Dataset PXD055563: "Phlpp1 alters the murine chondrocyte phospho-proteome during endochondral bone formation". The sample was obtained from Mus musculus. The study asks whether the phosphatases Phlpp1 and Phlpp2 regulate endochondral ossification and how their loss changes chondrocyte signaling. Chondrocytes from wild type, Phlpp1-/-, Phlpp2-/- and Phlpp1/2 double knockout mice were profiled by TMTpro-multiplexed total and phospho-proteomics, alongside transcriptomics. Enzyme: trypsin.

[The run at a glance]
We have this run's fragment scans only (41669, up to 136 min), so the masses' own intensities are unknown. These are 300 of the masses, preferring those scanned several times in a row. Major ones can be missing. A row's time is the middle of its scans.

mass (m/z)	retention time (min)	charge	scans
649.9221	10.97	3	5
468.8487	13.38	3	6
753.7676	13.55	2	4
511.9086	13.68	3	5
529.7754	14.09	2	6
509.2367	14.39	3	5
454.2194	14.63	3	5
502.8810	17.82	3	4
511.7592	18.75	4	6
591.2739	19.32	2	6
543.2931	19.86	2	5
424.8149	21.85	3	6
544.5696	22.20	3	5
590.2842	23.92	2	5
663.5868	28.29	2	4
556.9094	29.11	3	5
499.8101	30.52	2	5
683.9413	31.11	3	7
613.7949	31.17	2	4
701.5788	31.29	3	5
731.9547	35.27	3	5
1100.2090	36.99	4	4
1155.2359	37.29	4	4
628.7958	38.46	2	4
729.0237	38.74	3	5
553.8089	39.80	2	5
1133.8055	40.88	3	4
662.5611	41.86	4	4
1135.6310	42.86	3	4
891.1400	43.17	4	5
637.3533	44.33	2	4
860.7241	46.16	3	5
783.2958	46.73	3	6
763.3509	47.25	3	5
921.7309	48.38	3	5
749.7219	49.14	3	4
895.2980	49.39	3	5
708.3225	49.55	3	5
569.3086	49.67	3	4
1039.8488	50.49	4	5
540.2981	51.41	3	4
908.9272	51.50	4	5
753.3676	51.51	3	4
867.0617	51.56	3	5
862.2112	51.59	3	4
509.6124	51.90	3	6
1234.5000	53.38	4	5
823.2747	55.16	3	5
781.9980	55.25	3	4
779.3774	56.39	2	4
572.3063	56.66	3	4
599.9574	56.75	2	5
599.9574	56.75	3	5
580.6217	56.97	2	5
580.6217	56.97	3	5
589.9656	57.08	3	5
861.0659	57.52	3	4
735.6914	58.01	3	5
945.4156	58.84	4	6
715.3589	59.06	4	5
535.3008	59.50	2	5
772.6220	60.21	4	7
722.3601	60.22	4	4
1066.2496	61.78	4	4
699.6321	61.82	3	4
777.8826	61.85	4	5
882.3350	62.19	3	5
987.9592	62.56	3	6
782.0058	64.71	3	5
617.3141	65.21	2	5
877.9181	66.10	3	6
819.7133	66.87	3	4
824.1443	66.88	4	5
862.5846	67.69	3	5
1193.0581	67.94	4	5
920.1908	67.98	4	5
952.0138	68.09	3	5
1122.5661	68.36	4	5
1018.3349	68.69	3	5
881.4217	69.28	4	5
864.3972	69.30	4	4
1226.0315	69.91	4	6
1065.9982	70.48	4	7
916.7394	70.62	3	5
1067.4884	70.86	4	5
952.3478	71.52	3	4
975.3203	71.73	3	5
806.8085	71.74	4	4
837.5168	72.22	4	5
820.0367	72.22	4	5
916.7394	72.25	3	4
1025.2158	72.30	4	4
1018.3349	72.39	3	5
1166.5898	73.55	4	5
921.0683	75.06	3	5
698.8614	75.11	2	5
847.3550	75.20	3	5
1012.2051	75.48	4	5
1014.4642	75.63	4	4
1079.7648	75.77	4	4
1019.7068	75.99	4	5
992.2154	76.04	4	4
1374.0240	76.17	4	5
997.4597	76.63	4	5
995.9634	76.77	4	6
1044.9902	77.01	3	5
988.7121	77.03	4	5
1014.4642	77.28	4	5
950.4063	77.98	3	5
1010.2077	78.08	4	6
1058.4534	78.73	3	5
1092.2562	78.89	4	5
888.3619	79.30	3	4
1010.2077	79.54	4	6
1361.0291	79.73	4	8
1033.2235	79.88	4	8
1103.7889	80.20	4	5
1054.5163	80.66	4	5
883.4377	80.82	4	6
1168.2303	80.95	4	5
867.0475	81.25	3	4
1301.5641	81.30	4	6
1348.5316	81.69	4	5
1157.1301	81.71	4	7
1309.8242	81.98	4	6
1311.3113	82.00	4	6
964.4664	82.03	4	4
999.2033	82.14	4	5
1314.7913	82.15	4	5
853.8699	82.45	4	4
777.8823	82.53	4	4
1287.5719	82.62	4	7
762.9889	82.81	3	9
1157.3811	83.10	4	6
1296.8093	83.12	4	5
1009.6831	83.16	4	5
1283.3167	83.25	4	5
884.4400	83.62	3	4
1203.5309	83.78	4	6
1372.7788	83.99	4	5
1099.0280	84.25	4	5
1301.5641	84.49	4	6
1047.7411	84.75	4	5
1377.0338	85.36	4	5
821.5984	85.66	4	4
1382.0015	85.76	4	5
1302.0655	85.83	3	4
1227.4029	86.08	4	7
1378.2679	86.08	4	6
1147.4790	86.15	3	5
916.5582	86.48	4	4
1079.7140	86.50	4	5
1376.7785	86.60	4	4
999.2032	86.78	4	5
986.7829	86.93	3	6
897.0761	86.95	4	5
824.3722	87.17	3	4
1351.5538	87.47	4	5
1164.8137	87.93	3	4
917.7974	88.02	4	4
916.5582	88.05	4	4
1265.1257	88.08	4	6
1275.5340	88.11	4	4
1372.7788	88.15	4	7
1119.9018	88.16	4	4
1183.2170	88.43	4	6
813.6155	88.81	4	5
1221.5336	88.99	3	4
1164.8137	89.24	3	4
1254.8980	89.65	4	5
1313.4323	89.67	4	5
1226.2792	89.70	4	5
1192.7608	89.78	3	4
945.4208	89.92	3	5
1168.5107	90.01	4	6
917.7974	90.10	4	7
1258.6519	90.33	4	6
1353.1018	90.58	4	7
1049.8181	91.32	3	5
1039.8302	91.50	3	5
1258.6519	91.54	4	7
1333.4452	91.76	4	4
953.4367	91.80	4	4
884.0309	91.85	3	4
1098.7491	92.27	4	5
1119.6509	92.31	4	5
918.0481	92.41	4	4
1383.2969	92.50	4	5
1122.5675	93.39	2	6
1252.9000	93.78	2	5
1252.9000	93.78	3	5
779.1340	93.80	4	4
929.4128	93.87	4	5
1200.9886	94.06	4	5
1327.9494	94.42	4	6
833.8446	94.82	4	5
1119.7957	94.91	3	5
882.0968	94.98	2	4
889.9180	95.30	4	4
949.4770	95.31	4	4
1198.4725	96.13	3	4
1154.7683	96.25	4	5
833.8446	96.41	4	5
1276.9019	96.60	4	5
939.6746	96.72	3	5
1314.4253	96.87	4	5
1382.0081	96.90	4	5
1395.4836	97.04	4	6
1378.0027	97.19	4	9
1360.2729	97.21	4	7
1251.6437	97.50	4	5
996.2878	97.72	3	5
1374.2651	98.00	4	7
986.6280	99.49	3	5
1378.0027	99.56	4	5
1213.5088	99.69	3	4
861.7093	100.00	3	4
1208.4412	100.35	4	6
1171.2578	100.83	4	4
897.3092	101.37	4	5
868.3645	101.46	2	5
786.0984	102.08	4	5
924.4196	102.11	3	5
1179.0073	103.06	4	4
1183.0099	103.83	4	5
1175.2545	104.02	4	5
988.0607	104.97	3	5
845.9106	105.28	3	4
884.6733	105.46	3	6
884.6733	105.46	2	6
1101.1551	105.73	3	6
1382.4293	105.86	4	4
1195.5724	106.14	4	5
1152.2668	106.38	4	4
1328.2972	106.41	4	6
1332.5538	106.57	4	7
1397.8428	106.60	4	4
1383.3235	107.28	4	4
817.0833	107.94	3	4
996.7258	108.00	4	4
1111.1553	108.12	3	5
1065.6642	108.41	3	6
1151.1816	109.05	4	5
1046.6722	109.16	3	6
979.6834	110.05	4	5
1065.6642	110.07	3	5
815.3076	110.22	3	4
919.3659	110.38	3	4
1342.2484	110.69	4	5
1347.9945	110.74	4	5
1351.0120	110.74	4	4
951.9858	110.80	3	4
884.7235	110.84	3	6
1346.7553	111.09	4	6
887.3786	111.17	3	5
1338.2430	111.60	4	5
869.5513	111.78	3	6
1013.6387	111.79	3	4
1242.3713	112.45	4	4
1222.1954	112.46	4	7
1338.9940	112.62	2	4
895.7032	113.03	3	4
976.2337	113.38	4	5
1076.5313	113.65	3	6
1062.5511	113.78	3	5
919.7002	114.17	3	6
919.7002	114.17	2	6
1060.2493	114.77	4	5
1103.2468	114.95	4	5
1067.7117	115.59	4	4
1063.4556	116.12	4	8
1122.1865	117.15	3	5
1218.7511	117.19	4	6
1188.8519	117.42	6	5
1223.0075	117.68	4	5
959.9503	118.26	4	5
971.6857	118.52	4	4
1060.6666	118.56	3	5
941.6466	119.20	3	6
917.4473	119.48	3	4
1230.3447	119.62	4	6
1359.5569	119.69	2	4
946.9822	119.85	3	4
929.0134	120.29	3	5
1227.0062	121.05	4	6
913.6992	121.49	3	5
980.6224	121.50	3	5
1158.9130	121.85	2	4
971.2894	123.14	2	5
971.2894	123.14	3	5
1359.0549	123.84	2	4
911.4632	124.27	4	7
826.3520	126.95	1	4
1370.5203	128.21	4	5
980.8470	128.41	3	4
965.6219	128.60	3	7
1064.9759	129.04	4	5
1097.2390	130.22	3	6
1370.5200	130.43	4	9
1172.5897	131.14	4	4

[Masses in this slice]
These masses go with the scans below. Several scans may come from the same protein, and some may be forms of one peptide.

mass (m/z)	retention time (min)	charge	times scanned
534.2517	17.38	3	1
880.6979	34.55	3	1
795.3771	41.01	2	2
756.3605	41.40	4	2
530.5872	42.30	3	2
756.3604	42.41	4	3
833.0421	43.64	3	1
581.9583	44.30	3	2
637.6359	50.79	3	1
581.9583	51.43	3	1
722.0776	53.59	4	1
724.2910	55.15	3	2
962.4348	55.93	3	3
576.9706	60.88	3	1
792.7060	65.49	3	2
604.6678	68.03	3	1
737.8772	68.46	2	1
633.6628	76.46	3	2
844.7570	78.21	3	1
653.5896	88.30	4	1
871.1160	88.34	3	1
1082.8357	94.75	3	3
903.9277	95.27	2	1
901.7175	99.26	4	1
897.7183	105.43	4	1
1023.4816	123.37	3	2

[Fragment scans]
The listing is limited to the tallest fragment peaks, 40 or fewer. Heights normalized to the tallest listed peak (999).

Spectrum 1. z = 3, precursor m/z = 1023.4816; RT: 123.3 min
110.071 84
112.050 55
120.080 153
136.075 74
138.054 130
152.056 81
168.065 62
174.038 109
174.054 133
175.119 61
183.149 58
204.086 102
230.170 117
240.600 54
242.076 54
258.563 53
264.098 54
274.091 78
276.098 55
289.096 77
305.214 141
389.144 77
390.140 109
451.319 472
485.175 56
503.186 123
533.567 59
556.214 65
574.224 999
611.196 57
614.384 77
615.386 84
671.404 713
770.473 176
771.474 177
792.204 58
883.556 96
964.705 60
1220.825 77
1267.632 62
Peak assignments: nothing assigned
Matches: no reliable match

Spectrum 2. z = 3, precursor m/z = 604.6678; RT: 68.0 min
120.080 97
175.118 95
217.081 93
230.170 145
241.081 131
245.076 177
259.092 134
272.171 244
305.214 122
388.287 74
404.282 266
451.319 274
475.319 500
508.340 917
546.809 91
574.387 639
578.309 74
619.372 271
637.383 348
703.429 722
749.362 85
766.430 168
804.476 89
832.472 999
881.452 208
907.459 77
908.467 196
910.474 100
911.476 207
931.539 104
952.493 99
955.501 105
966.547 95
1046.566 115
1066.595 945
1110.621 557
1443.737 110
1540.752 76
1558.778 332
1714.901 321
Peak assignments: 451.319 y(1), 508.340 y(2), 637.383 y(3), 766.430 y(4), 881.452 y(5), 404.282 b(1), 475.319 b(2), 574.387 b(3), 703.429 b(4), 832.472 b(5), 931.539 b(6), 1046.566 b(7), 619.372 y(3)-H2O, 804.476 a(5), 217.081 int(DE-CO), 241.081 int(EE-H2O), 245.076 int(DE), 259.092 int(EE), 305.214 intact tag
Matches:
* [TMTpro]-VAVEEVDEEGK[TMTpro], 99%

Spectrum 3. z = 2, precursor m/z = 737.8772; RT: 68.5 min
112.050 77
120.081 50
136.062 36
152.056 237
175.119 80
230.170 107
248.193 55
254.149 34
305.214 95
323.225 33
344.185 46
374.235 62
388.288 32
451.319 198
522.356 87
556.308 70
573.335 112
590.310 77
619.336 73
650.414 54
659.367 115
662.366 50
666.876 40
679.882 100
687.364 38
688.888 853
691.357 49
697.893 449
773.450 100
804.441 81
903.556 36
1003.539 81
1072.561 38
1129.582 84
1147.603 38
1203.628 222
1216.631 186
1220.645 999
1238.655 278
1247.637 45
Peak assignments: 175.119 y(1), 573.335 y(5), 773.450 y(7), 1003.539 y(9), 556.308 y(5)-NH3, 691.357 b(4)-H3PO4, 804.441 b(5)-H3PO4, 688.888 parent-H3PO4(2+), 305.214 intact tag
Matches:
* [TMTpro]-S[Phospho]TESLPLTSR, 99%

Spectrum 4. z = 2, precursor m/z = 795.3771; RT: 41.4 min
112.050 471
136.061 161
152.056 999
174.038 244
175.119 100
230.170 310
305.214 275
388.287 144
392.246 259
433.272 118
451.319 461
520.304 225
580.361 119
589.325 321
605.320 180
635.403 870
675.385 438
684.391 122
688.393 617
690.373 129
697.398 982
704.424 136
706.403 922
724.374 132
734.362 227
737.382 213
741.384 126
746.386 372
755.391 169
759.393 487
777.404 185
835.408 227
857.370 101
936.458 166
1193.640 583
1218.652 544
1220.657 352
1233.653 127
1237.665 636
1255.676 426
Peak assignments: 451.319 y(1), 635.403 y(3), 392.246 b(1), 520.304 b(2), 704.424 y(4)-H3PO4, 589.325 b(3)-H3PO4, 690.373 b(4)-H3PO4, 857.370 b(5)-H3PO4, 746.386 parent-H3PO4(2+), 305.214 intact tag
Matches:
* [TMTpro]-SQS[Phospho]TS[Phospho]PSK[TMTpro], 75%
* [TMTpro]-SQST[Phospho]S[Phospho]PSK[TMTpro], 15%
* [TMTpro]-SQS[Phospho]TSPS[Phospho]K[TMTpro], 5%
Positional isomers that this scan does not fully resolve.

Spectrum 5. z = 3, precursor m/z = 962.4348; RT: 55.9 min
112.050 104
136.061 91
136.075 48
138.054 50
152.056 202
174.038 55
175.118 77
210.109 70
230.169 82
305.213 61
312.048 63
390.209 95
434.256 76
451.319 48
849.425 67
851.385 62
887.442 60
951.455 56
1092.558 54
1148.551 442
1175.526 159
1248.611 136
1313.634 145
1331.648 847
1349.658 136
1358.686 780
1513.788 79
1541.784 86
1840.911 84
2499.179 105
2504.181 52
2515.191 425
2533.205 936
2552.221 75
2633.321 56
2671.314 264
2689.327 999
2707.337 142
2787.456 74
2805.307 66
Peak assignments: 175.118 y(1), 390.209 y(3), 851.385 y(8), 1148.551 y(11), 1358.686 y(13), 434.256 b(1), 849.425 b(5), 1092.558 b(7), 1248.611 b(9)-H3PO4, 305.213 intact tag
Matches:
* [TMTpro]-EQGTESRSS[Phospho]T[Phospho]PLPTVSSSAENTR, 45%
* [TMTpro]-EQGTESRS[Phospho]ST[Phospho]PLPTVSSSAENTR, 35%
* [TMTpro]-EQGTES[Phospho]RSST[Phospho]PLPTVSSSAENTR, 5%
Positional isomers that this scan does not fully resolve.

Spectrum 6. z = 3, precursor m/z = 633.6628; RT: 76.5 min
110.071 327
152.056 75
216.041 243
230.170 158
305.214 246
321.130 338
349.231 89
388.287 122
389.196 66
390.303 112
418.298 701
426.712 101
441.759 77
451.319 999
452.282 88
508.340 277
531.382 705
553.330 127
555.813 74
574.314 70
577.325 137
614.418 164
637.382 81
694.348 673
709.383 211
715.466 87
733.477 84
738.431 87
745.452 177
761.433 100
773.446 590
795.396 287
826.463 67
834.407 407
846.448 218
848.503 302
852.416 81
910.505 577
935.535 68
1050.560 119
Peak assignments: 451.319 y(1), 508.340 y(2), 637.382 y(3), 738.431 y(4), 452.282 b(1), 553.330 b(2), 709.383 b(4)-H3PO4, 305.214 intact tag
Matches:
* [TMTpro]-FTSS[Phospho]PGLSTEGK[TMTpro], 70%
* [TMTpro]-FTS[Phospho]SPGLSTEGK[TMTpro], 20%
* [TMTpro]-FTSSPGLS[Phospho]TEGK[TMTpro], 5%
Positional isomers that this scan does not fully resolve.

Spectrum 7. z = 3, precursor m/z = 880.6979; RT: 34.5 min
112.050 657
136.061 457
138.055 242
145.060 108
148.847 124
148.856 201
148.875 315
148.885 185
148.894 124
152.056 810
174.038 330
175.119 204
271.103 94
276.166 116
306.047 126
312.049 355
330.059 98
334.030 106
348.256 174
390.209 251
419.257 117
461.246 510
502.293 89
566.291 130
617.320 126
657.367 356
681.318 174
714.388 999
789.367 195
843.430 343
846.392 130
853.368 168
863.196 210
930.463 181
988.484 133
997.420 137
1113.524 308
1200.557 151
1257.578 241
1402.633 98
Peak assignments: 175.119 y(1), 276.166 y(2), 390.209 y(3), 461.246 y(4), 657.367 y(6), 714.388 y(7), 843.430 y(8), 930.463 y(9), 419.257 b(2), 566.291 b(3), 681.318 b(4), 853.368 b(6), 997.420 b(8), 1113.524 y(12)-H3PO4, 1200.557 y(13)-H3PO4, 1257.578 y(14)-H3PO4, 502.293 b(3)-CH4SO, 617.320 b(4)-CH4SO, 789.367 b(6)-CH4SO, 846.392 b(7)-CH4SO, 145.060 int(GS)
Matches:
* [TMTpro]-GGM[Oxidation]DGDGSGSGSGSGS[Phospho]GSEGPVANTR, 80%
* [TMTpro]-GGM[Oxidation]DGDGSGSGSGSGSGS[Phospho]EGPVANTR, 10%
* [TMTpro]-GGM[Oxidation]DGDGSGSGSGS[Phospho]GSGSEGPVANTR, 5%
Positional isomers that this scan does not fully resolve.

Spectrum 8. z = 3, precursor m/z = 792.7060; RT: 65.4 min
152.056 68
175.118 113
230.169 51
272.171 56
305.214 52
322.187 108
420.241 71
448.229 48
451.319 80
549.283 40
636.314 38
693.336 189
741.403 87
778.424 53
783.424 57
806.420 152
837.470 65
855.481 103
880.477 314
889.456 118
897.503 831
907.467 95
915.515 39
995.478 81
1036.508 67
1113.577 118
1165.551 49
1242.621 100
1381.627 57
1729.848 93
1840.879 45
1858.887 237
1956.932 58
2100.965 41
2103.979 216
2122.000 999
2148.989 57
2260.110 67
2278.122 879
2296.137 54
Peak assignments: 175.118 y(1), 322.187 y(2), 995.478 y(8), 420.241 b(1), 549.283 b(2), 636.314 b(3), 693.336 b(4), 806.420 b(5), 907.467 b(6), 1036.508 b(7), 1165.551 b(8), 1381.627 b(10), 448.229 y(4)-H3PO4, 897.503 y(8)-H3PO4, 1113.577 y(10)-H3PO4, 1242.621 y(11)-H3PO4, 1729.848 y(16)-H3PO4, 1858.887 y(17)-H3PO4, 889.456 b(6)-H2O, 1956.932 b(16)-H3PO4, 778.424 a(5), 305.214 intact tag
Matches:
* [TMTpro]-DESGLTEESEPPVRGS[Phospho]FR, 99%

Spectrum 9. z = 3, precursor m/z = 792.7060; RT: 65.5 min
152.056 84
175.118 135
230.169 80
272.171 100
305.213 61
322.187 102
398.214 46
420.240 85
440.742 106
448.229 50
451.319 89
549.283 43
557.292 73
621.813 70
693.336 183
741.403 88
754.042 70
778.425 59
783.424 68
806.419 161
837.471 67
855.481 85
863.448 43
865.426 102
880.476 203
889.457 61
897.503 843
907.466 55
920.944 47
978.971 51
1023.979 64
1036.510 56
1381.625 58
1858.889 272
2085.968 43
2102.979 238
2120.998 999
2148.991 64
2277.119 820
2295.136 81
The same precursor as scan 8 and at about the same time. Recurring here: scan 8's b(2), b(4), b(5), b(6), b(7), b(10), y(1) and y(2).
Peak assignments: 175.118 y(1), 322.187 y(2), 420.240 b(1), 549.283 b(2), 693.336 b(4), 806.419 b(5), 907.466 b(6), 1036.510 b(7), 1381.625 b(10), 448.229 y(4)-H3PO4, 897.503 y(8)-H3PO4, 557.292 y(10)-H3PO4(2+), 621.813 y(11)-H3PO4(2+), 865.426 y(16)-H3PO4(2+), 1858.889 y(17)-H3PO4, 889.457 b(6)-H2O, 978.971 b(16)-H3PO4(2+), 778.425 a(5), 305.213 intact tag
Matches:
* [TMTpro]-DESGLTEESEPPVRGS[Phospho]FR, 99%

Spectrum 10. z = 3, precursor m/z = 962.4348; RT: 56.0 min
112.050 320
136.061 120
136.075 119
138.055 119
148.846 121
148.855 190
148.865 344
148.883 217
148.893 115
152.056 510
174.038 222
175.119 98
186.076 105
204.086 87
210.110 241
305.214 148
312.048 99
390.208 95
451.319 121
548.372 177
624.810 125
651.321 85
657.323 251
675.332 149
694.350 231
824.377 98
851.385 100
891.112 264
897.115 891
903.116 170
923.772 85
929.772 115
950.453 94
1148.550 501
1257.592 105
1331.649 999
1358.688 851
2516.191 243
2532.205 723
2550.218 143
Peak assignments: 175.119 y(1), 390.208 y(3), 851.385 y(8), 950.453 y(9), 1148.550 y(11), 1358.688 y(13), 624.810 b(9)-H3PO4(2+), 929.772 parent-H3PO4(3+), 305.214 intact tag
Matches:
* [TMTpro]-EQGT[Phospho]ESRSST[Phospho]PLPTVSSSAENTR, 35%
* [TMTpro]-EQGTES[Phospho]RSST[Phospho]PLPTVSSSAENTR, 20%
* [TMTpro]-EQGTESRSS[Phospho]T[Phospho]PLPTVSSSAENTR, 15%
* [TMTpro]-EQGTESRS[Phospho]ST[Phospho]PLPTVSSSAENTR, 10%
Positional isomers that this scan does not fully resolve.

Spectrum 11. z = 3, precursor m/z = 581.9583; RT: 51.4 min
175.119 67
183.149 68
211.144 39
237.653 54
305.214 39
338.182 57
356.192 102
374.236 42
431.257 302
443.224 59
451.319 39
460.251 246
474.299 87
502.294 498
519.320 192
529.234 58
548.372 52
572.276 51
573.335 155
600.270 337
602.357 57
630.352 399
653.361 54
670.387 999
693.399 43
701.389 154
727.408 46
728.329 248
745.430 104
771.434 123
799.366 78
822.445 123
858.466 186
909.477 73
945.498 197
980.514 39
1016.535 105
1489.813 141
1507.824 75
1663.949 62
Peak assignments: 175.119 y(1), 460.251 y(4), 573.335 y(5), 670.387 y(6), 771.434 y(7), 858.466 y(8), 945.498 y(9), 1016.535 y(10), 529.234 b(2), 600.270 b(3), 728.329 b(4), 799.366 b(5), 356.192 y(3)-NH3, 443.224 y(4)-NH3, 653.361 y(6)-NH3, 431.257 b(2)-H3PO4, 502.294 b(3)-H3PO4, 630.352 b(4)-H3PO4, 701.389 b(5)-H3PO4, 572.276 a(3), 183.149 int(PL-CO), 211.144 int(PL), 305.214 intact tag
Matches:
* [TMTpro]-S[Phospho]GAQASSTPLSPTR, 99%

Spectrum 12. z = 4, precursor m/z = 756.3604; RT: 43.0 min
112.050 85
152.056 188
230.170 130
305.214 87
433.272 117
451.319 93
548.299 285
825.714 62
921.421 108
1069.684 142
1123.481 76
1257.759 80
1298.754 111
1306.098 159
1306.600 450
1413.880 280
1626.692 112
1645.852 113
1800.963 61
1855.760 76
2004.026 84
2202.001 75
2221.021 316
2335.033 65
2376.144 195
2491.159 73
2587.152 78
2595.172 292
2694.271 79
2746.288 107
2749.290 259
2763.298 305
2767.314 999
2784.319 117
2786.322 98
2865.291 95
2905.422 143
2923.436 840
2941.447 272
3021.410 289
Peak assignments: 451.319 y(1), 1069.684 y(4), 1298.754 y(6), 825.714 y(16)(3+), 433.272 b(1), 548.299 b(2), 1645.852 y(9)-H2O, 2004.026 y(12)-H2O, 1626.692 b(12)-H3PO4, 1855.760 b(14)-H3PO4, 305.214 intact tag
Matches:
* [TMTpro]-QN[Deamidated]GS[Phospho]NDSDRYSDNDEGK[TMTpro]K[TMTpro], 60%

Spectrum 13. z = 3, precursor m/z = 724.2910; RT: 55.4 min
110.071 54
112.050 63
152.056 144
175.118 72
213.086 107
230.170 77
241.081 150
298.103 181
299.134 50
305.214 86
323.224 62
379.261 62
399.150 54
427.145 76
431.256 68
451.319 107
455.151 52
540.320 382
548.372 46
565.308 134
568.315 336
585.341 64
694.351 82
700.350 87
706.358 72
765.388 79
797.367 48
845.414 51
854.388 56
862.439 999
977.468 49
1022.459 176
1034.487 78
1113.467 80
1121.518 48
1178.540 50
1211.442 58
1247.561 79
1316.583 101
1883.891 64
Peak assignments: 175.118 y(1), 565.308 y(4), 694.351 y(5), 765.388 y(6), 862.439 y(7), 977.468 y(8), 1034.487 y(9), 1121.518 y(10), 1178.540 y(11), 845.414 y(7)-NH3, 1247.561 y(12)-H3PO4, 431.256 b(2)-H3PO4, 568.315 b(3)-H3PO4, 1211.442 b(9)-H3PO4, 213.086 int(DP), 110.071 immonium H, 305.214 intact tag
Matches:
* [TMTpro]-GS[Phospho]HC[Carbamidomethyl]S[Phospho]GSGDPAEYNLR, 98%

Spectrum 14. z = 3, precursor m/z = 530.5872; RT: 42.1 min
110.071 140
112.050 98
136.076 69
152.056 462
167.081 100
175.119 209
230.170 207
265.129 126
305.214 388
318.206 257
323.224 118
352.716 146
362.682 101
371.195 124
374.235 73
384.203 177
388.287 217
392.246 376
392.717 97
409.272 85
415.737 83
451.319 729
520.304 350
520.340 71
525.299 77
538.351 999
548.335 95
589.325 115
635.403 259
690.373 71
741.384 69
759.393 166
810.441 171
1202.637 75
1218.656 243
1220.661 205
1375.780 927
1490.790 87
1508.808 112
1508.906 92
Peak assignments: 451.319 y(1), 538.351 y(2), 635.403 y(3), 318.206 y(3)(2+), 392.246 b(1), 520.304 b(2), 520.340 y(2)-H2O, 352.716 y(4)-H3PO4(2+), 589.325 b(3)-H3PO4, 690.373 b(4)-H3PO4, 305.214 intact tag
Matches:
* [TMTpro]-SQS[Phospho]TS[Phospho]PSK[TMTpro], 80%
* [TMTpro]-SQST[Phospho]S[Phospho]PSK[TMTpro], 20%
Positional isomers that this scan does not fully resolve.

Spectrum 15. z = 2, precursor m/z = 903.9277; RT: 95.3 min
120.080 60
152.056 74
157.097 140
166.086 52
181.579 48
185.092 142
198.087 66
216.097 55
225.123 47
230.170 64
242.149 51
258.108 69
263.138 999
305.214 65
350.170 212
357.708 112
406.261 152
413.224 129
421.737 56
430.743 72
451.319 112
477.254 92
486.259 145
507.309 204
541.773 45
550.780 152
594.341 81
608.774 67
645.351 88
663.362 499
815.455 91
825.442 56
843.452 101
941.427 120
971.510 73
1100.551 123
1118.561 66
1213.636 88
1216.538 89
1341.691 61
Peak assignments: 166.086 y(1), 263.138 y(2), 350.170 y(3), 406.261 b(1), 507.309 b(2), 594.341 b(3), 1216.538 b(8), 663.362 b(4)-H3PO4, 941.427 b(6)-H2O, 1118.561 b(8)-H3PO4, 157.097 int(SP-CO), 185.092 int(SP), 198.087 int(QS-H2O), 216.097 int(QS), 242.149 int(LQ), 258.108 int(QE), 120.080 immonium F, 305.214 intact tag
Matches:
* [TMTpro]-TTSS[Phospho]PTQELQSPF, 98%

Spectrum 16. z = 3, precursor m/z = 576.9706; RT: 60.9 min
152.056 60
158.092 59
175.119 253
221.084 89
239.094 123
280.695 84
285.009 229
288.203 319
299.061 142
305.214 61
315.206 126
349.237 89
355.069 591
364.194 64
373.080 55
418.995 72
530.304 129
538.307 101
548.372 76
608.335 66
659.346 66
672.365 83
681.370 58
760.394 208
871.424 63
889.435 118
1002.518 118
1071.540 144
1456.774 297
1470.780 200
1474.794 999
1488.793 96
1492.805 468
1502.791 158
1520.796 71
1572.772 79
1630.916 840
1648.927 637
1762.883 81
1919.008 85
Peak assignments: 175.119 y(1), 288.203 y(2), 530.304 y(5), 659.346 y(6), 760.394 y(7), 889.435 y(8), 1002.518 y(9), 280.695 b(2)(2+), 364.194 b(3)(2+), 158.092 y(1)-NH3, 871.424 y(8)-H2O, 1071.540 y(10)-H3PO4, 315.206 b(3)-H3PO4(2+), 608.335 b(8)-H3PO4(2+), 672.365 b(10)-H3PO4(2+), 305.214 intact tag
Matches:
* [TMTpro]-VRS[Phospho]LETENAGLR, 99%

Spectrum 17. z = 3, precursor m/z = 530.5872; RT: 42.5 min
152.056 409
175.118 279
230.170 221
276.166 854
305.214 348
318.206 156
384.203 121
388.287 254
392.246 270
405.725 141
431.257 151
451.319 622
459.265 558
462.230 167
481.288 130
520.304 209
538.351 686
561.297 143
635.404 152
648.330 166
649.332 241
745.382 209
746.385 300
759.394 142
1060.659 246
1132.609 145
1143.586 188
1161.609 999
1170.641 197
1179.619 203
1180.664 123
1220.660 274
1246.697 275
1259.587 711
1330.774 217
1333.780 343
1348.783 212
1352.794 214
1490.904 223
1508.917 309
Peak assignments: 451.319 y(1), 538.351 y(2), 635.404 y(3), 318.206 y(3)(2+), 392.246 b(1), 520.304 b(2), 305.214 intact tag
Matches:
* [TMTpro]-SQS[Phospho]TS[Phospho]PSK[TMTpro], 65%
* [TMTpro]-SQST[Phospho]S[Phospho]PSK[TMTpro], 20%
* [TMTpro]-SQS[Phospho]T[Phospho]SPSK[TMTpro], 15%
Positional isomers that this scan does not fully resolve.

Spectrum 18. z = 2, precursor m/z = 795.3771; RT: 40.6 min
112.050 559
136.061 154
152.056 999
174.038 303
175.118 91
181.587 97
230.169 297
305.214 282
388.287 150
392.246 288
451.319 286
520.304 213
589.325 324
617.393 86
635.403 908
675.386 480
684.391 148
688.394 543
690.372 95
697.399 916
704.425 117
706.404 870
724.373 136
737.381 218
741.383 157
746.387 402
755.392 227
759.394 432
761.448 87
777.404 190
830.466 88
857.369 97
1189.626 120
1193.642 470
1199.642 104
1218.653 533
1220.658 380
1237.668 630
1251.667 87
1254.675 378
Peak assignments: 451.319 y(1), 635.403 y(3), 392.246 b(1), 520.304 b(2), 617.393 y(3)-H2O, 704.425 y(4)-H3PO4, 589.325 b(3)-H3PO4, 690.372 b(4)-H3PO4, 857.369 b(5)-H3PO4, 746.387 parent-H3PO4(2+), 305.214 intact tag
Matches:
* [TMTpro]-SQS[Phospho]TS[Phospho]PSK[TMTpro], 75%
* [TMTpro]-SQST[Phospho]S[Phospho]PSK[TMTpro], 20%
Positional isomers that this scan does not fully resolve.

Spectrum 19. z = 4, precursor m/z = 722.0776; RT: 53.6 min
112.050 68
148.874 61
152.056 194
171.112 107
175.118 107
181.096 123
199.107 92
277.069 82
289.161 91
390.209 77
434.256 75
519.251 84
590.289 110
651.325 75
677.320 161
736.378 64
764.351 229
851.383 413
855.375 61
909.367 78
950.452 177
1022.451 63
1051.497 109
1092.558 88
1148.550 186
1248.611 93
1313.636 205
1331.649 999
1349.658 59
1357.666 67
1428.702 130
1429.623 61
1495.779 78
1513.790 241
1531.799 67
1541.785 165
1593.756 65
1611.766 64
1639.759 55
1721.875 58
Peak assignments: 175.118 y(1), 390.209 y(3), 519.251 y(4), 590.289 y(5), 677.320 y(6), 764.351 y(7), 851.383 y(8), 950.452 y(9), 1051.497 y(10), 1148.550 y(11), 434.256 b(1), 1092.558 b(7), 1248.611 b(9)-H3PO4, 1429.623 b(10)-H3PO4, 1639.759 b(12)-H3PO4
Matches:
* [TMTpro]-EQGTESRSS[Phospho]T[Phospho]PLPTVSSSAENTR, 45%
* [TMTpro]-EQGTESRS[Phospho]ST[Phospho]PLPTVSSSAENTR, 35%
* [TMTpro]-EQGT[Phospho]ESRSST[Phospho]PLPTVSSSAENTR, 5%
* [TMTpro]-EQGTES[Phospho]RSST[Phospho]PLPTVSSSAENTR, 5%
Positional isomers that this scan does not fully resolve.

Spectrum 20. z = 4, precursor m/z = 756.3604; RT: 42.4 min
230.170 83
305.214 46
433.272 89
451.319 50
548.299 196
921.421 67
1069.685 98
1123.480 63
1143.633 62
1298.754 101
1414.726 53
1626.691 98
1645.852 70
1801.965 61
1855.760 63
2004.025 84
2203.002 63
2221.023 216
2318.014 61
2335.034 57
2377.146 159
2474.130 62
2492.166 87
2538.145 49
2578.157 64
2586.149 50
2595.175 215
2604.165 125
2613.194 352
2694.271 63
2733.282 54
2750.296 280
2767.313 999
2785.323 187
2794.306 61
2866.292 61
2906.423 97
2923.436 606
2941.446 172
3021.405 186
Peak assignments: 451.319 y(1), 1069.685 y(4), 1298.754 y(6), 433.272 b(1), 548.299 b(2), 921.421 b(6), 1645.852 y(9)-H2O, 1801.965 y(10)-H2O, 2004.025 y(12)-H3PO4, 2377.146 y(16)-H3PO4, 2492.166 y(17)-H3PO4, 1626.691 b(12)-H3PO4, 1855.760 b(14)-H3PO4, 2474.130 b(17)-H3PO4, 305.214 intact tag
Matches:
* [TMTpro]-QN[Deamidated]GSNDS[Phospho]DRYSDNDEGK[TMTpro]K[TMTpro], 80%

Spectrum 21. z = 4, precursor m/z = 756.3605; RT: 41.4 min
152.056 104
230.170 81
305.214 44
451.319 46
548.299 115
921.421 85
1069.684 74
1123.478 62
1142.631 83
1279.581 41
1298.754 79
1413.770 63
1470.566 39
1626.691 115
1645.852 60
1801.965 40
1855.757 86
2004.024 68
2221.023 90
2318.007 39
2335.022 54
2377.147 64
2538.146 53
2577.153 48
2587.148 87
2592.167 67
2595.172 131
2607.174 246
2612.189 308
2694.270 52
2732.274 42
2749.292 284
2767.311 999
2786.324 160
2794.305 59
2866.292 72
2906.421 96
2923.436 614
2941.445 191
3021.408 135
Peak assignments: 451.319 y(1), 1069.684 y(4), 1298.754 y(6), 1413.770 y(7), 548.299 b(2), 1645.852 y(9)-H2O, 1801.965 y(10)-H2O, 2004.024 y(12)-H2O, 2377.147 y(16)-H3PO4, 1626.691 b(12)-H3PO4, 1855.757 b(14)-H3PO4, 305.214 intact tag
Matches:
* [TMTpro]-QN[Deamidated]GS[Phospho]NDSDRYSDNDEGK[TMTpro]K[TMTpro], 65%

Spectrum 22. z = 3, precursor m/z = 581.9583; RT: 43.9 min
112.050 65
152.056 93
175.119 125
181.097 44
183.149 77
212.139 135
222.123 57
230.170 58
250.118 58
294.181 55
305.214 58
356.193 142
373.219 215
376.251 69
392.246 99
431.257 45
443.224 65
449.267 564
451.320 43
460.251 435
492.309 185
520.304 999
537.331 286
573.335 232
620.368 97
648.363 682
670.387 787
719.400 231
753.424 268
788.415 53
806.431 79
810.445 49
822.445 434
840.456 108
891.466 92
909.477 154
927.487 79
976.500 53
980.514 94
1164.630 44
The same precursor as scan 11, but 8 min earlier. A modification may sit on another residue here, which would move the fragments between the two sites. The peaks in common include that scan's y(1), y(4), y(5) and y(6).
Peak assignments: 175.119 y(1), 373.219 y(3), 460.251 y(4), 573.335 y(5), 670.387 y(6), 392.246 b(1), 449.267 b(2), 520.304 b(3), 648.363 b(4), 719.400 b(5), 806.431 b(6), 356.193 y(3)-NH3, 443.224 y(4)-NH3, 753.424 y(7)-H3PO4, 840.456 y(8)-H3PO4, 927.487 y(9)-H3PO4, 431.257 b(2)-H2O, 788.415 b(6)-H2O, 976.500 b(8)-H3PO4, 492.309 a(3), 620.368 a(4), 305.214 intact tag
Matches:
* [TMTpro]-SGAQASST[Phospho]PLSPTR, 95%
* [TMTpro]-SGAQASS[Phospho]TPLSPTR, 5%
Positional isomers that this scan does not fully resolve.

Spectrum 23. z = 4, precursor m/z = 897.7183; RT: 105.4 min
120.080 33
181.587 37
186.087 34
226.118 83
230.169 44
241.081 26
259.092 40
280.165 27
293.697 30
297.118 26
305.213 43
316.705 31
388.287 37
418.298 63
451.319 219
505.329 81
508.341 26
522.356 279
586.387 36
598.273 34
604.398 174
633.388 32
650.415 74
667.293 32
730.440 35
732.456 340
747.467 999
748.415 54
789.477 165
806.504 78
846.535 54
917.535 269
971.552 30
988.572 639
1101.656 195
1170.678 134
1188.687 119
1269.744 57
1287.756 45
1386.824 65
Peak assignments: 451.319 y(1), 522.356 y(2), 650.415 y(3), 747.467 y(4), 846.535 y(5), 418.298 b(1), 505.329 b(2), 604.398 b(3), 732.456 b(4), 789.477 b(5), 917.535 b(6), 988.572 b(7), 1101.656 b(8), 1188.687 b(9), 1287.756 b(10), 1386.824 b(11), 633.388 y(3)-NH3, 730.440 y(4)-NH3, 586.387 b(3)-H2O, 971.552 b(7)-NH3, 1170.678 b(9)-H2O, 1269.744 b(10)-H2O, 186.087 int(QG), 226.118 int(PQ), 241.081 int(EE-H2O), 259.092 int(EE), 598.273 int(PLEEE), 305.213 intact tag
Matches:
* [TMTpro]-LSVQGQAISVVGSQSTMS[Phospho]PLEEEVPQAK[TMTpro], 65%
* [TMTpro]-LSVQGQAISVVGS[Phospho]QSTMSPLEEEVPQAK[TMTpro], 15%
* [TMTpro]-LSVQGQAISVVGSQS[Phospho]TMSPLEEEVPQAK[TMTpro], 15%
* [TMTpro]-LSVQGQAISVVGSQST[Phospho]MSPLEEEVPQAK[TMTpro], 5%
Positional isomers that this scan does not fully resolve.

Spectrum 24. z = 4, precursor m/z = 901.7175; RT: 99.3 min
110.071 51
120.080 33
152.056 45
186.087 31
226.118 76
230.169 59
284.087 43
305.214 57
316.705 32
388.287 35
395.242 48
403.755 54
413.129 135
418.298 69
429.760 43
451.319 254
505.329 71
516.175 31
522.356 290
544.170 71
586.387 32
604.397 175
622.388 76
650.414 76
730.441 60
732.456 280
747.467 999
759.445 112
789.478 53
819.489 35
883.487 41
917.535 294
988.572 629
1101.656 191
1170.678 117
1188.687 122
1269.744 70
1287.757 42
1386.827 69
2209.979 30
Peak assignments: 451.319 y(1), 522.356 y(2), 650.414 y(3), 747.467 y(4), 418.298 b(1), 505.329 b(2), 604.397 b(3), 732.456 b(4), 789.478 b(5), 917.535 b(6), 988.572 b(7), 1101.656 b(8), 1188.687 b(9), 1287.757 b(10), 1386.827 b(11), 730.441 y(4)-NH3, 586.387 b(3)-H2O, 1170.678 b(9)-H2O, 1269.744 b(10)-H2O, 186.087 int(QG), 226.118 int(PQ), 305.214 intact tag
Matches:
* [TMTpro]-LSVQGQAISVVGSQSTM[Oxidation]S[Phospho]PLEEEVPQAK[TMTpro], 60%
* [TMTpro]-LSVQGQAISVVGS[Phospho]QSTM[Oxidation]SPLEEEVPQAK[TMTpro], 15%
* [TMTpro]-LSVQGQAISVVGSQS[Phospho]TM[Oxidation]SPLEEEVPQAK[TMTpro], 15%
* [TMTpro]-LSVQGQAISVVGSQST[Phospho]M[Oxidation]SPLEEEVPQAK[TMTpro], 5%
Positional isomers that this scan does not fully resolve.

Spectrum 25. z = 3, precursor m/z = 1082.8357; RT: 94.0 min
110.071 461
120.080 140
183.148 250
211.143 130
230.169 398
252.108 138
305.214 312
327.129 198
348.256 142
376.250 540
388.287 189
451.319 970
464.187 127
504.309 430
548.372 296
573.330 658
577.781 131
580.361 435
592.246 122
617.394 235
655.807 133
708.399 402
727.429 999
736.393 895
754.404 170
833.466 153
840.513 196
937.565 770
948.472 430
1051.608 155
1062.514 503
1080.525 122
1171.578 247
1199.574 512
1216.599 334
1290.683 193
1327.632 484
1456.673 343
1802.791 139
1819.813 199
Peak assignments: 451.319 y(1), 580.361 y(2), 727.429 y(3), 840.513 y(4), 937.565 y(5), 1051.608 y(6), 376.250 b(1), 504.309 b(2), 573.330 b(3)-H3PO4, 736.393 b(4)-H3PO4, 948.472 b(6)-H3PO4, 1062.514 b(7)-H3PO4, 1199.574 b(8)-H3PO4, 1327.632 b(9)-H3PO4, 1456.673 b(10)-H3PO4, 1819.813 b(13)-H3PO4, 348.256 a(1), 183.148 int(PI-CO), 211.143 int(PI), 252.108 int(NH), 327.129 int(PDN), 464.187 int(PDNH), 592.246 int(PDNHQ), 110.071 immonium H, 120.080 immonium F, 305.214 intact tag
Matches:
* [TMTpro]-AQS[Phospho]YPDNHQEFTDYDNPIFEK[TMTpro], 99%

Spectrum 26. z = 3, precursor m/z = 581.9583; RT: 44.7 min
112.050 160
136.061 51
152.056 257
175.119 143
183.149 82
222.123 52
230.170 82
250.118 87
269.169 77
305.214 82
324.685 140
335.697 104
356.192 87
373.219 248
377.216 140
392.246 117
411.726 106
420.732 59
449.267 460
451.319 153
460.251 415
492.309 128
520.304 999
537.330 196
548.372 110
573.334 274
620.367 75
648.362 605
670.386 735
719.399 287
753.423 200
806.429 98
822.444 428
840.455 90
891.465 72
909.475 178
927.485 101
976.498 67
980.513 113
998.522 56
Same precursor as scan 11, but 7 min earlier. A modification may sit on another residue here, which would move the fragments between the two sites. Recurring here: that scan's y(1), y(4), y(5) and y(6).
Peak assignments: 175.119 y(1), 373.219 y(3), 460.251 y(4), 573.334 y(5), 670.386 y(6), 335.697 y(6)(2+), 392.246 b(1), 449.267 b(2), 520.304 b(3), 648.362 b(4), 719.399 b(5), 806.429 b(6), 356.192 y(3)-NH3, 753.423 y(7)-H3PO4, 377.216 y(7)-H3PO4(2+), 840.455 y(8)-H3PO4, 420.732 y(8)-H3PO4(2+), 927.485 y(9)-H3PO4, 998.522 y(10)-H3PO4, 976.498 b(8)-H3PO4, 492.309 a(3), 620.367 a(4), 305.214 intact tag
Matches:
* [TMTpro]-SGAQASST[Phospho]PLSPTR, 98%

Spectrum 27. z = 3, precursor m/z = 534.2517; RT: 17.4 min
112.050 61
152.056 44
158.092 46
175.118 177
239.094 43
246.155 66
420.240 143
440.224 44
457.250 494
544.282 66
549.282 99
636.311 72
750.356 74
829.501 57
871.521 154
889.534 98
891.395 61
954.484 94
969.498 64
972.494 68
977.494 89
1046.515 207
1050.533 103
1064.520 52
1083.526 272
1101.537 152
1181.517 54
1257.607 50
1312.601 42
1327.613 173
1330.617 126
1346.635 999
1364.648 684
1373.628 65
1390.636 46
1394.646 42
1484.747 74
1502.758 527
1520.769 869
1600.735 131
Peak assignments: 175.118 y(1), 246.155 y(2), 457.250 y(4), 420.240 b(1), 549.282 b(2), 636.311 b(3), 750.356 b(4), 977.494 b(6), 158.092 y(1)-NH3, 440.224 y(4)-NH3, 954.484 y(9)-H3PO4, 1083.526 y(10)-H3PO4, 1046.515 b(7)-H3PO4, 1257.607 b(9)-H3PO4, 1600.735 parent
Matches:
* [TMTpro]-DESNARS[Phospho]PNAR, 99%

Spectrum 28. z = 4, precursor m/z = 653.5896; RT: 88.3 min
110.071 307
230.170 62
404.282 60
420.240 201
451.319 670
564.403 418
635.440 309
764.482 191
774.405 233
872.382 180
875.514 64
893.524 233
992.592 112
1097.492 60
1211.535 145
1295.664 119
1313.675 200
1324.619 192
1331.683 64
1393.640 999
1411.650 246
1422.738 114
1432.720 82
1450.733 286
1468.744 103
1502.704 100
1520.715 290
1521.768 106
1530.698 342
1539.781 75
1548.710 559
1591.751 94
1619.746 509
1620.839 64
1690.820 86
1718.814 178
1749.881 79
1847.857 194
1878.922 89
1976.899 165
Peak assignments: 451.319 y(1), 564.403 y(2), 635.440 y(3), 764.482 y(4), 893.524 y(5), 992.592 y(6), 420.240 b(1), 872.382 b(4), 1097.492 b(6), 1211.535 b(7), 1324.619 b(8), 1411.650 b(9), 1548.710 b(10), 1619.746 b(11), 1718.814 b(12), 1847.857 b(13), 1976.899 b(14), 875.514 y(5)-H2O, 774.405 b(4)-H3PO4, 1313.675 b(9)-H3PO4, 1393.640 b(9)-H2O, 1450.733 b(10)-H3PO4, 1530.698 b(10)-H2O, 1521.768 b(11)-H3PO4, 1620.839 b(12)-H3PO4, 1749.881 b(13)-H3PO4, 1878.922 b(14)-H3PO4, 1520.715 a(10), 1591.751 a(11), 1690.820 a(12), 110.071 immonium H
Matches:
* [TMTpro]-DERS[Phospho]PQNLSHAVEEALK[TMTpro], 99%

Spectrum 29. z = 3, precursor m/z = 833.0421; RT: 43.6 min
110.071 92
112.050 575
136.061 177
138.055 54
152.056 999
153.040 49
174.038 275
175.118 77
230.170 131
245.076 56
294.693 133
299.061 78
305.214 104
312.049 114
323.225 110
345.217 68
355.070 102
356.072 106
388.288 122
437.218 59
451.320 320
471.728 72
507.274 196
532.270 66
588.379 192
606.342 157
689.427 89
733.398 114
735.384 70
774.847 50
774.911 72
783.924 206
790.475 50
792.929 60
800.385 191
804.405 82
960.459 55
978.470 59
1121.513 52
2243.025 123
Peak assignments: 451.320 y(1), 588.379 y(2), 294.693 y(2)(2+), 689.427 y(3), 345.217 y(3)(2+), 790.475 y(4), 507.274 b(2), 606.342 b(3), 735.384 b(4), 804.405 b(5)-H3PO4, 978.470 b(7)-H3PO4, 800.385 parent-H3PO4(3+), 110.071 immonium H, 305.214 intact tag
Matches:
* [TMTpro]-SDVES[Phospho]SSEEEDETTHK[TMTpro], 55%
* [TMTpro]-SDVESSS[Phospho]EEEDETTHK[TMTpro], 25%
* [TMTpro]-SDVESS[Phospho]SEEEDETTHK[TMTpro], 20%
Positional isomers that this scan does not fully resolve.

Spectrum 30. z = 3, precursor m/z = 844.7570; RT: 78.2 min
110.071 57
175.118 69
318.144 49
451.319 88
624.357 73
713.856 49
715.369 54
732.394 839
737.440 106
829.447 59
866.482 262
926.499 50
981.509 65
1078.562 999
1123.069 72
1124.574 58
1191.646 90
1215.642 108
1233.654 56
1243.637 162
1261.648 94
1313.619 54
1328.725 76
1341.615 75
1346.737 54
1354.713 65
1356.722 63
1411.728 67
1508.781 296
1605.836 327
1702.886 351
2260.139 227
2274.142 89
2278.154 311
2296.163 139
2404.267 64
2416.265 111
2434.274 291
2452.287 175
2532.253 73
Peak assignments: 175.118 y(1), 624.357 y(5), 737.440 y(6), 866.482 y(7), 981.509 y(8), 1078.562 y(9), 1191.646 y(10), 1354.713 y(11), 1411.728 y(12), 1508.781 y(13), 1605.836 y(14), 1702.886 y(15), 1341.615 b(9), 732.394 b(4)-H3PO4, 829.447 b(5)-H3PO4, 926.499 b(6)-H3PO4, 1243.637 b(9)-H3PO4, 1356.722 b(10)-H3PO4, 1313.619 a(9), 2532.253 parent, 318.144 int(PGY), 110.071 immonium H
Matches:
* [TMTpro]-DRSS[Phospho]PPPGYIPDELHQIAR, 90%
* [TMTpro]-DRS[Phospho]SPPPGYIPDELHQIAR, 5%
Positional isomers that this scan does not fully resolve.

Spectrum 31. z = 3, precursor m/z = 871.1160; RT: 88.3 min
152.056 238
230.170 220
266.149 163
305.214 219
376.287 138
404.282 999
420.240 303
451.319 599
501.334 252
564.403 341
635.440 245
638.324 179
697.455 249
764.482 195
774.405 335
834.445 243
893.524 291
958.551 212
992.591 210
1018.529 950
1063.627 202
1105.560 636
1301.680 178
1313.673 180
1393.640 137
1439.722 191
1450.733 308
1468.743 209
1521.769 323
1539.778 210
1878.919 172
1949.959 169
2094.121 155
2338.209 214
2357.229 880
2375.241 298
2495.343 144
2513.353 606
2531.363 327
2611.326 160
The same neutral mass as scan 28, in a different charge state and at about the same time. The peaks in common include that scan's b(1), y(1), y(2), y(3), y(4), y(5) and y(6).
Peak assignments: 451.319 y(1), 564.403 y(2), 635.440 y(3), 764.482 y(4), 893.524 y(5), 992.591 y(6), 1063.627 y(7), 420.240 b(1), 2094.121 y(16)-H3PO4, 774.405 b(4)-H3PO4, 1313.673 b(9)-H3PO4, 1393.640 b(9)-H2O, 1450.733 b(10)-H3PO4, 1521.769 b(11)-H3PO4, 1878.919 b(14)-H3PO4, 1949.959 b(15)-H3PO4, 2611.326 parent, 305.214 intact tag
Matches:
* [TMTpro]-DERS[Phospho]PQNLSHAVEEALK[TMTpro], 95%

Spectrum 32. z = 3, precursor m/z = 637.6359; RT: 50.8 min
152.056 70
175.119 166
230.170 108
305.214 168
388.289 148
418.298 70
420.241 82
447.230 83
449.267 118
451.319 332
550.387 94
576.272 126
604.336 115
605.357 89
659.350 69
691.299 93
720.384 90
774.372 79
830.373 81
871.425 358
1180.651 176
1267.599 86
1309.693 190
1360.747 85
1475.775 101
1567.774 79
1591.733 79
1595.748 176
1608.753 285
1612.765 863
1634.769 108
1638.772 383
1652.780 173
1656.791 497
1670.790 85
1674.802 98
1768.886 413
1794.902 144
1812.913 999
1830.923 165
Peak assignments: 175.119 y(1), 447.230 y(4), 576.272 y(5), 691.299 y(6), 1267.599 y(11), 830.373 y(7)-NH3, 1567.774 b(12)-H3PO4, 305.214 intact tag
Matches:
* [TMTpro]-ATS[Phospho]FSSVRDESNAR, 50%
* [TMTpro]-AT[Phospho]SFSSVRDESNAR, 30%
* [TMTpro]-ATSFS[Phospho]SVRDESNAR, 5%
Positional isomers that this scan does not fully resolve.

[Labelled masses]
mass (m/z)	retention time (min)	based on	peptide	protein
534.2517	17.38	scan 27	[TMTpro]-DESNARS[Phospho]PNAR	Zfp185
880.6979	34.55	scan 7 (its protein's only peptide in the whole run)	[TMTpro]-GGM[Oxidation]DGDGSGSGSGSGS[Phospho]GSEGPVANTR (site uncertain)	Phf3 (rests on one peptide)
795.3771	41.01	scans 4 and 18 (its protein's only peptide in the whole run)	[TMTpro]-SQS[Phospho]TS[Phospho]PSK[TMTpro] (site uncertain)	Sfswap (rests on one peptide)
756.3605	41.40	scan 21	[TMTpro]-QN[Deamidated]GS[Phospho]NDSDRYSDNDEGK[TMTpro]K[TMTpro] (uncertain)	Tmpo, if the peptide is right
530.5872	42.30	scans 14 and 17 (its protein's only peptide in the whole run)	[TMTpro]-SQS[Phospho]TS[Phospho]PSK[TMTpro] (site uncertain)	Sfswap (rests on one peptide)
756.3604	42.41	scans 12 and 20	[TMTpro]-QN[Deamidated]GSNDS[Phospho]DRYSDNDEGK[TMTpro]K[TMTpro] (uncertain)	Tmpo, if the peptide is right
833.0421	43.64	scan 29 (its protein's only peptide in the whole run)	[TMTpro]-SDVES[Phospho]SSEEEDETTHK[TMTpro] (site uncertain)	Cers5 (rests on one peptide)
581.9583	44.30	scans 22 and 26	[TMTpro]-SGAQASST[Phospho]PLSPTR	Lmna
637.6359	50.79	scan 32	[TMTpro]-ATS[Phospho]FSSVRDESNAR (site uncertain)	Zfp185
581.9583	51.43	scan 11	[TMTpro]-S[Phospho]GAQASSTPLSPTR	Lmna
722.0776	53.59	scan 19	[TMTpro]-EQGTESRSS[Phospho]T[Phospho]PLPTVSSSAENTR (site uncertain)	Tmpo
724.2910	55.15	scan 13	[TMTpro]-GS[Phospho]HC[Carbamidomethyl]S[Phospho]GSGDPAEYNLR	Lmna
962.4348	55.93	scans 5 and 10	[TMTpro]-EQGTESRSS[Phospho]T[Phospho]PLPTVSSSAENTR (site uncertain)	Tmpo
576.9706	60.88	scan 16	[TMTpro]-VRS[Phospho]LETENAGLR	Lmna
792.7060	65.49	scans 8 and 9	[TMTpro]-DESGLTEESEPPVRGS[Phospho]FR	Arhgef5
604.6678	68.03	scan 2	[TMTpro]-VAVEEVDEEGK[TMTpro]	Lmna
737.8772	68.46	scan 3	[TMTpro]-S[Phospho]TESLPLTSR	Arhgef5
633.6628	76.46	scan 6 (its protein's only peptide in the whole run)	[TMTpro]-FTSS[Phospho]PGLSTEGK[TMTpro] (site uncertain)	Cask (rests on one peptide)
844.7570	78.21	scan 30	[TMTpro]-DRSS[Phospho]PPPGYIPDELHQIAR (site uncertain)	Map3k2
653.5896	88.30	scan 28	[TMTpro]-DERS[Phospho]PQNLSHAVEEALK[TMTpro]	Sympk
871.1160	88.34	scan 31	[TMTpro]-DERS[Phospho]PQNLSHAVEEALK[TMTpro]	Sympk
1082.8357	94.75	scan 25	[TMTpro]-AQS[Phospho]YPDNHQEFTDYDNPIFEK[TMTpro]	Map3k2
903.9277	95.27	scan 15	[TMTpro]-TTSS[Phospho]PTQELQSPF	Zfp185
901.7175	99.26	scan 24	[TMTpro]-LSVQGQAISVVGSQSTM[Oxidation]S[Phospho]PLEEEVPQAK[TMTpro] (site uncertain)	Sympk
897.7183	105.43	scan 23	[TMTpro]-LSVQGQAISVVGSQSTMS[Phospho]PLEEEVPQAK[TMTpro] (site uncertain)	Sympk
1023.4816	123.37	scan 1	no label	-

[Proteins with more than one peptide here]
- Scans 2, 11, 13, 16, 22 and 26: 4 peptides of Prelamin-A/C (Lmna, P48678). These scans cover residues 12-25, 49-60, 440-450 and 569-584 of its 665 residues.
- Scans 3, 8 and 9: 2 peptides of Rho guanine nucleotide exchange factor 5 (Arhgef5, E9Q7D5). These scans cover residues 891-900 and 938-955 of its 1581 residues.
- Scans 15, 27 and 32: 3 peptides of Zinc finger protein 185 (Zfp185, G5E8W8). These scans cover residues 62-80 and 197-209 of its 486 residues.
- Scans 23, 24, 28 and 31: 2 peptides of Symplekin (Sympk, Q80X82). These scans cover residues 493-520 and 1257-1273 of its 1288 residues.
- Scans 25 and 30: 2 peptides of mitogen-activated protein kinase kinase kinase (Map3k2, G5E8L8). These scans cover residues 161-179 and 237-257 of its 619 residues.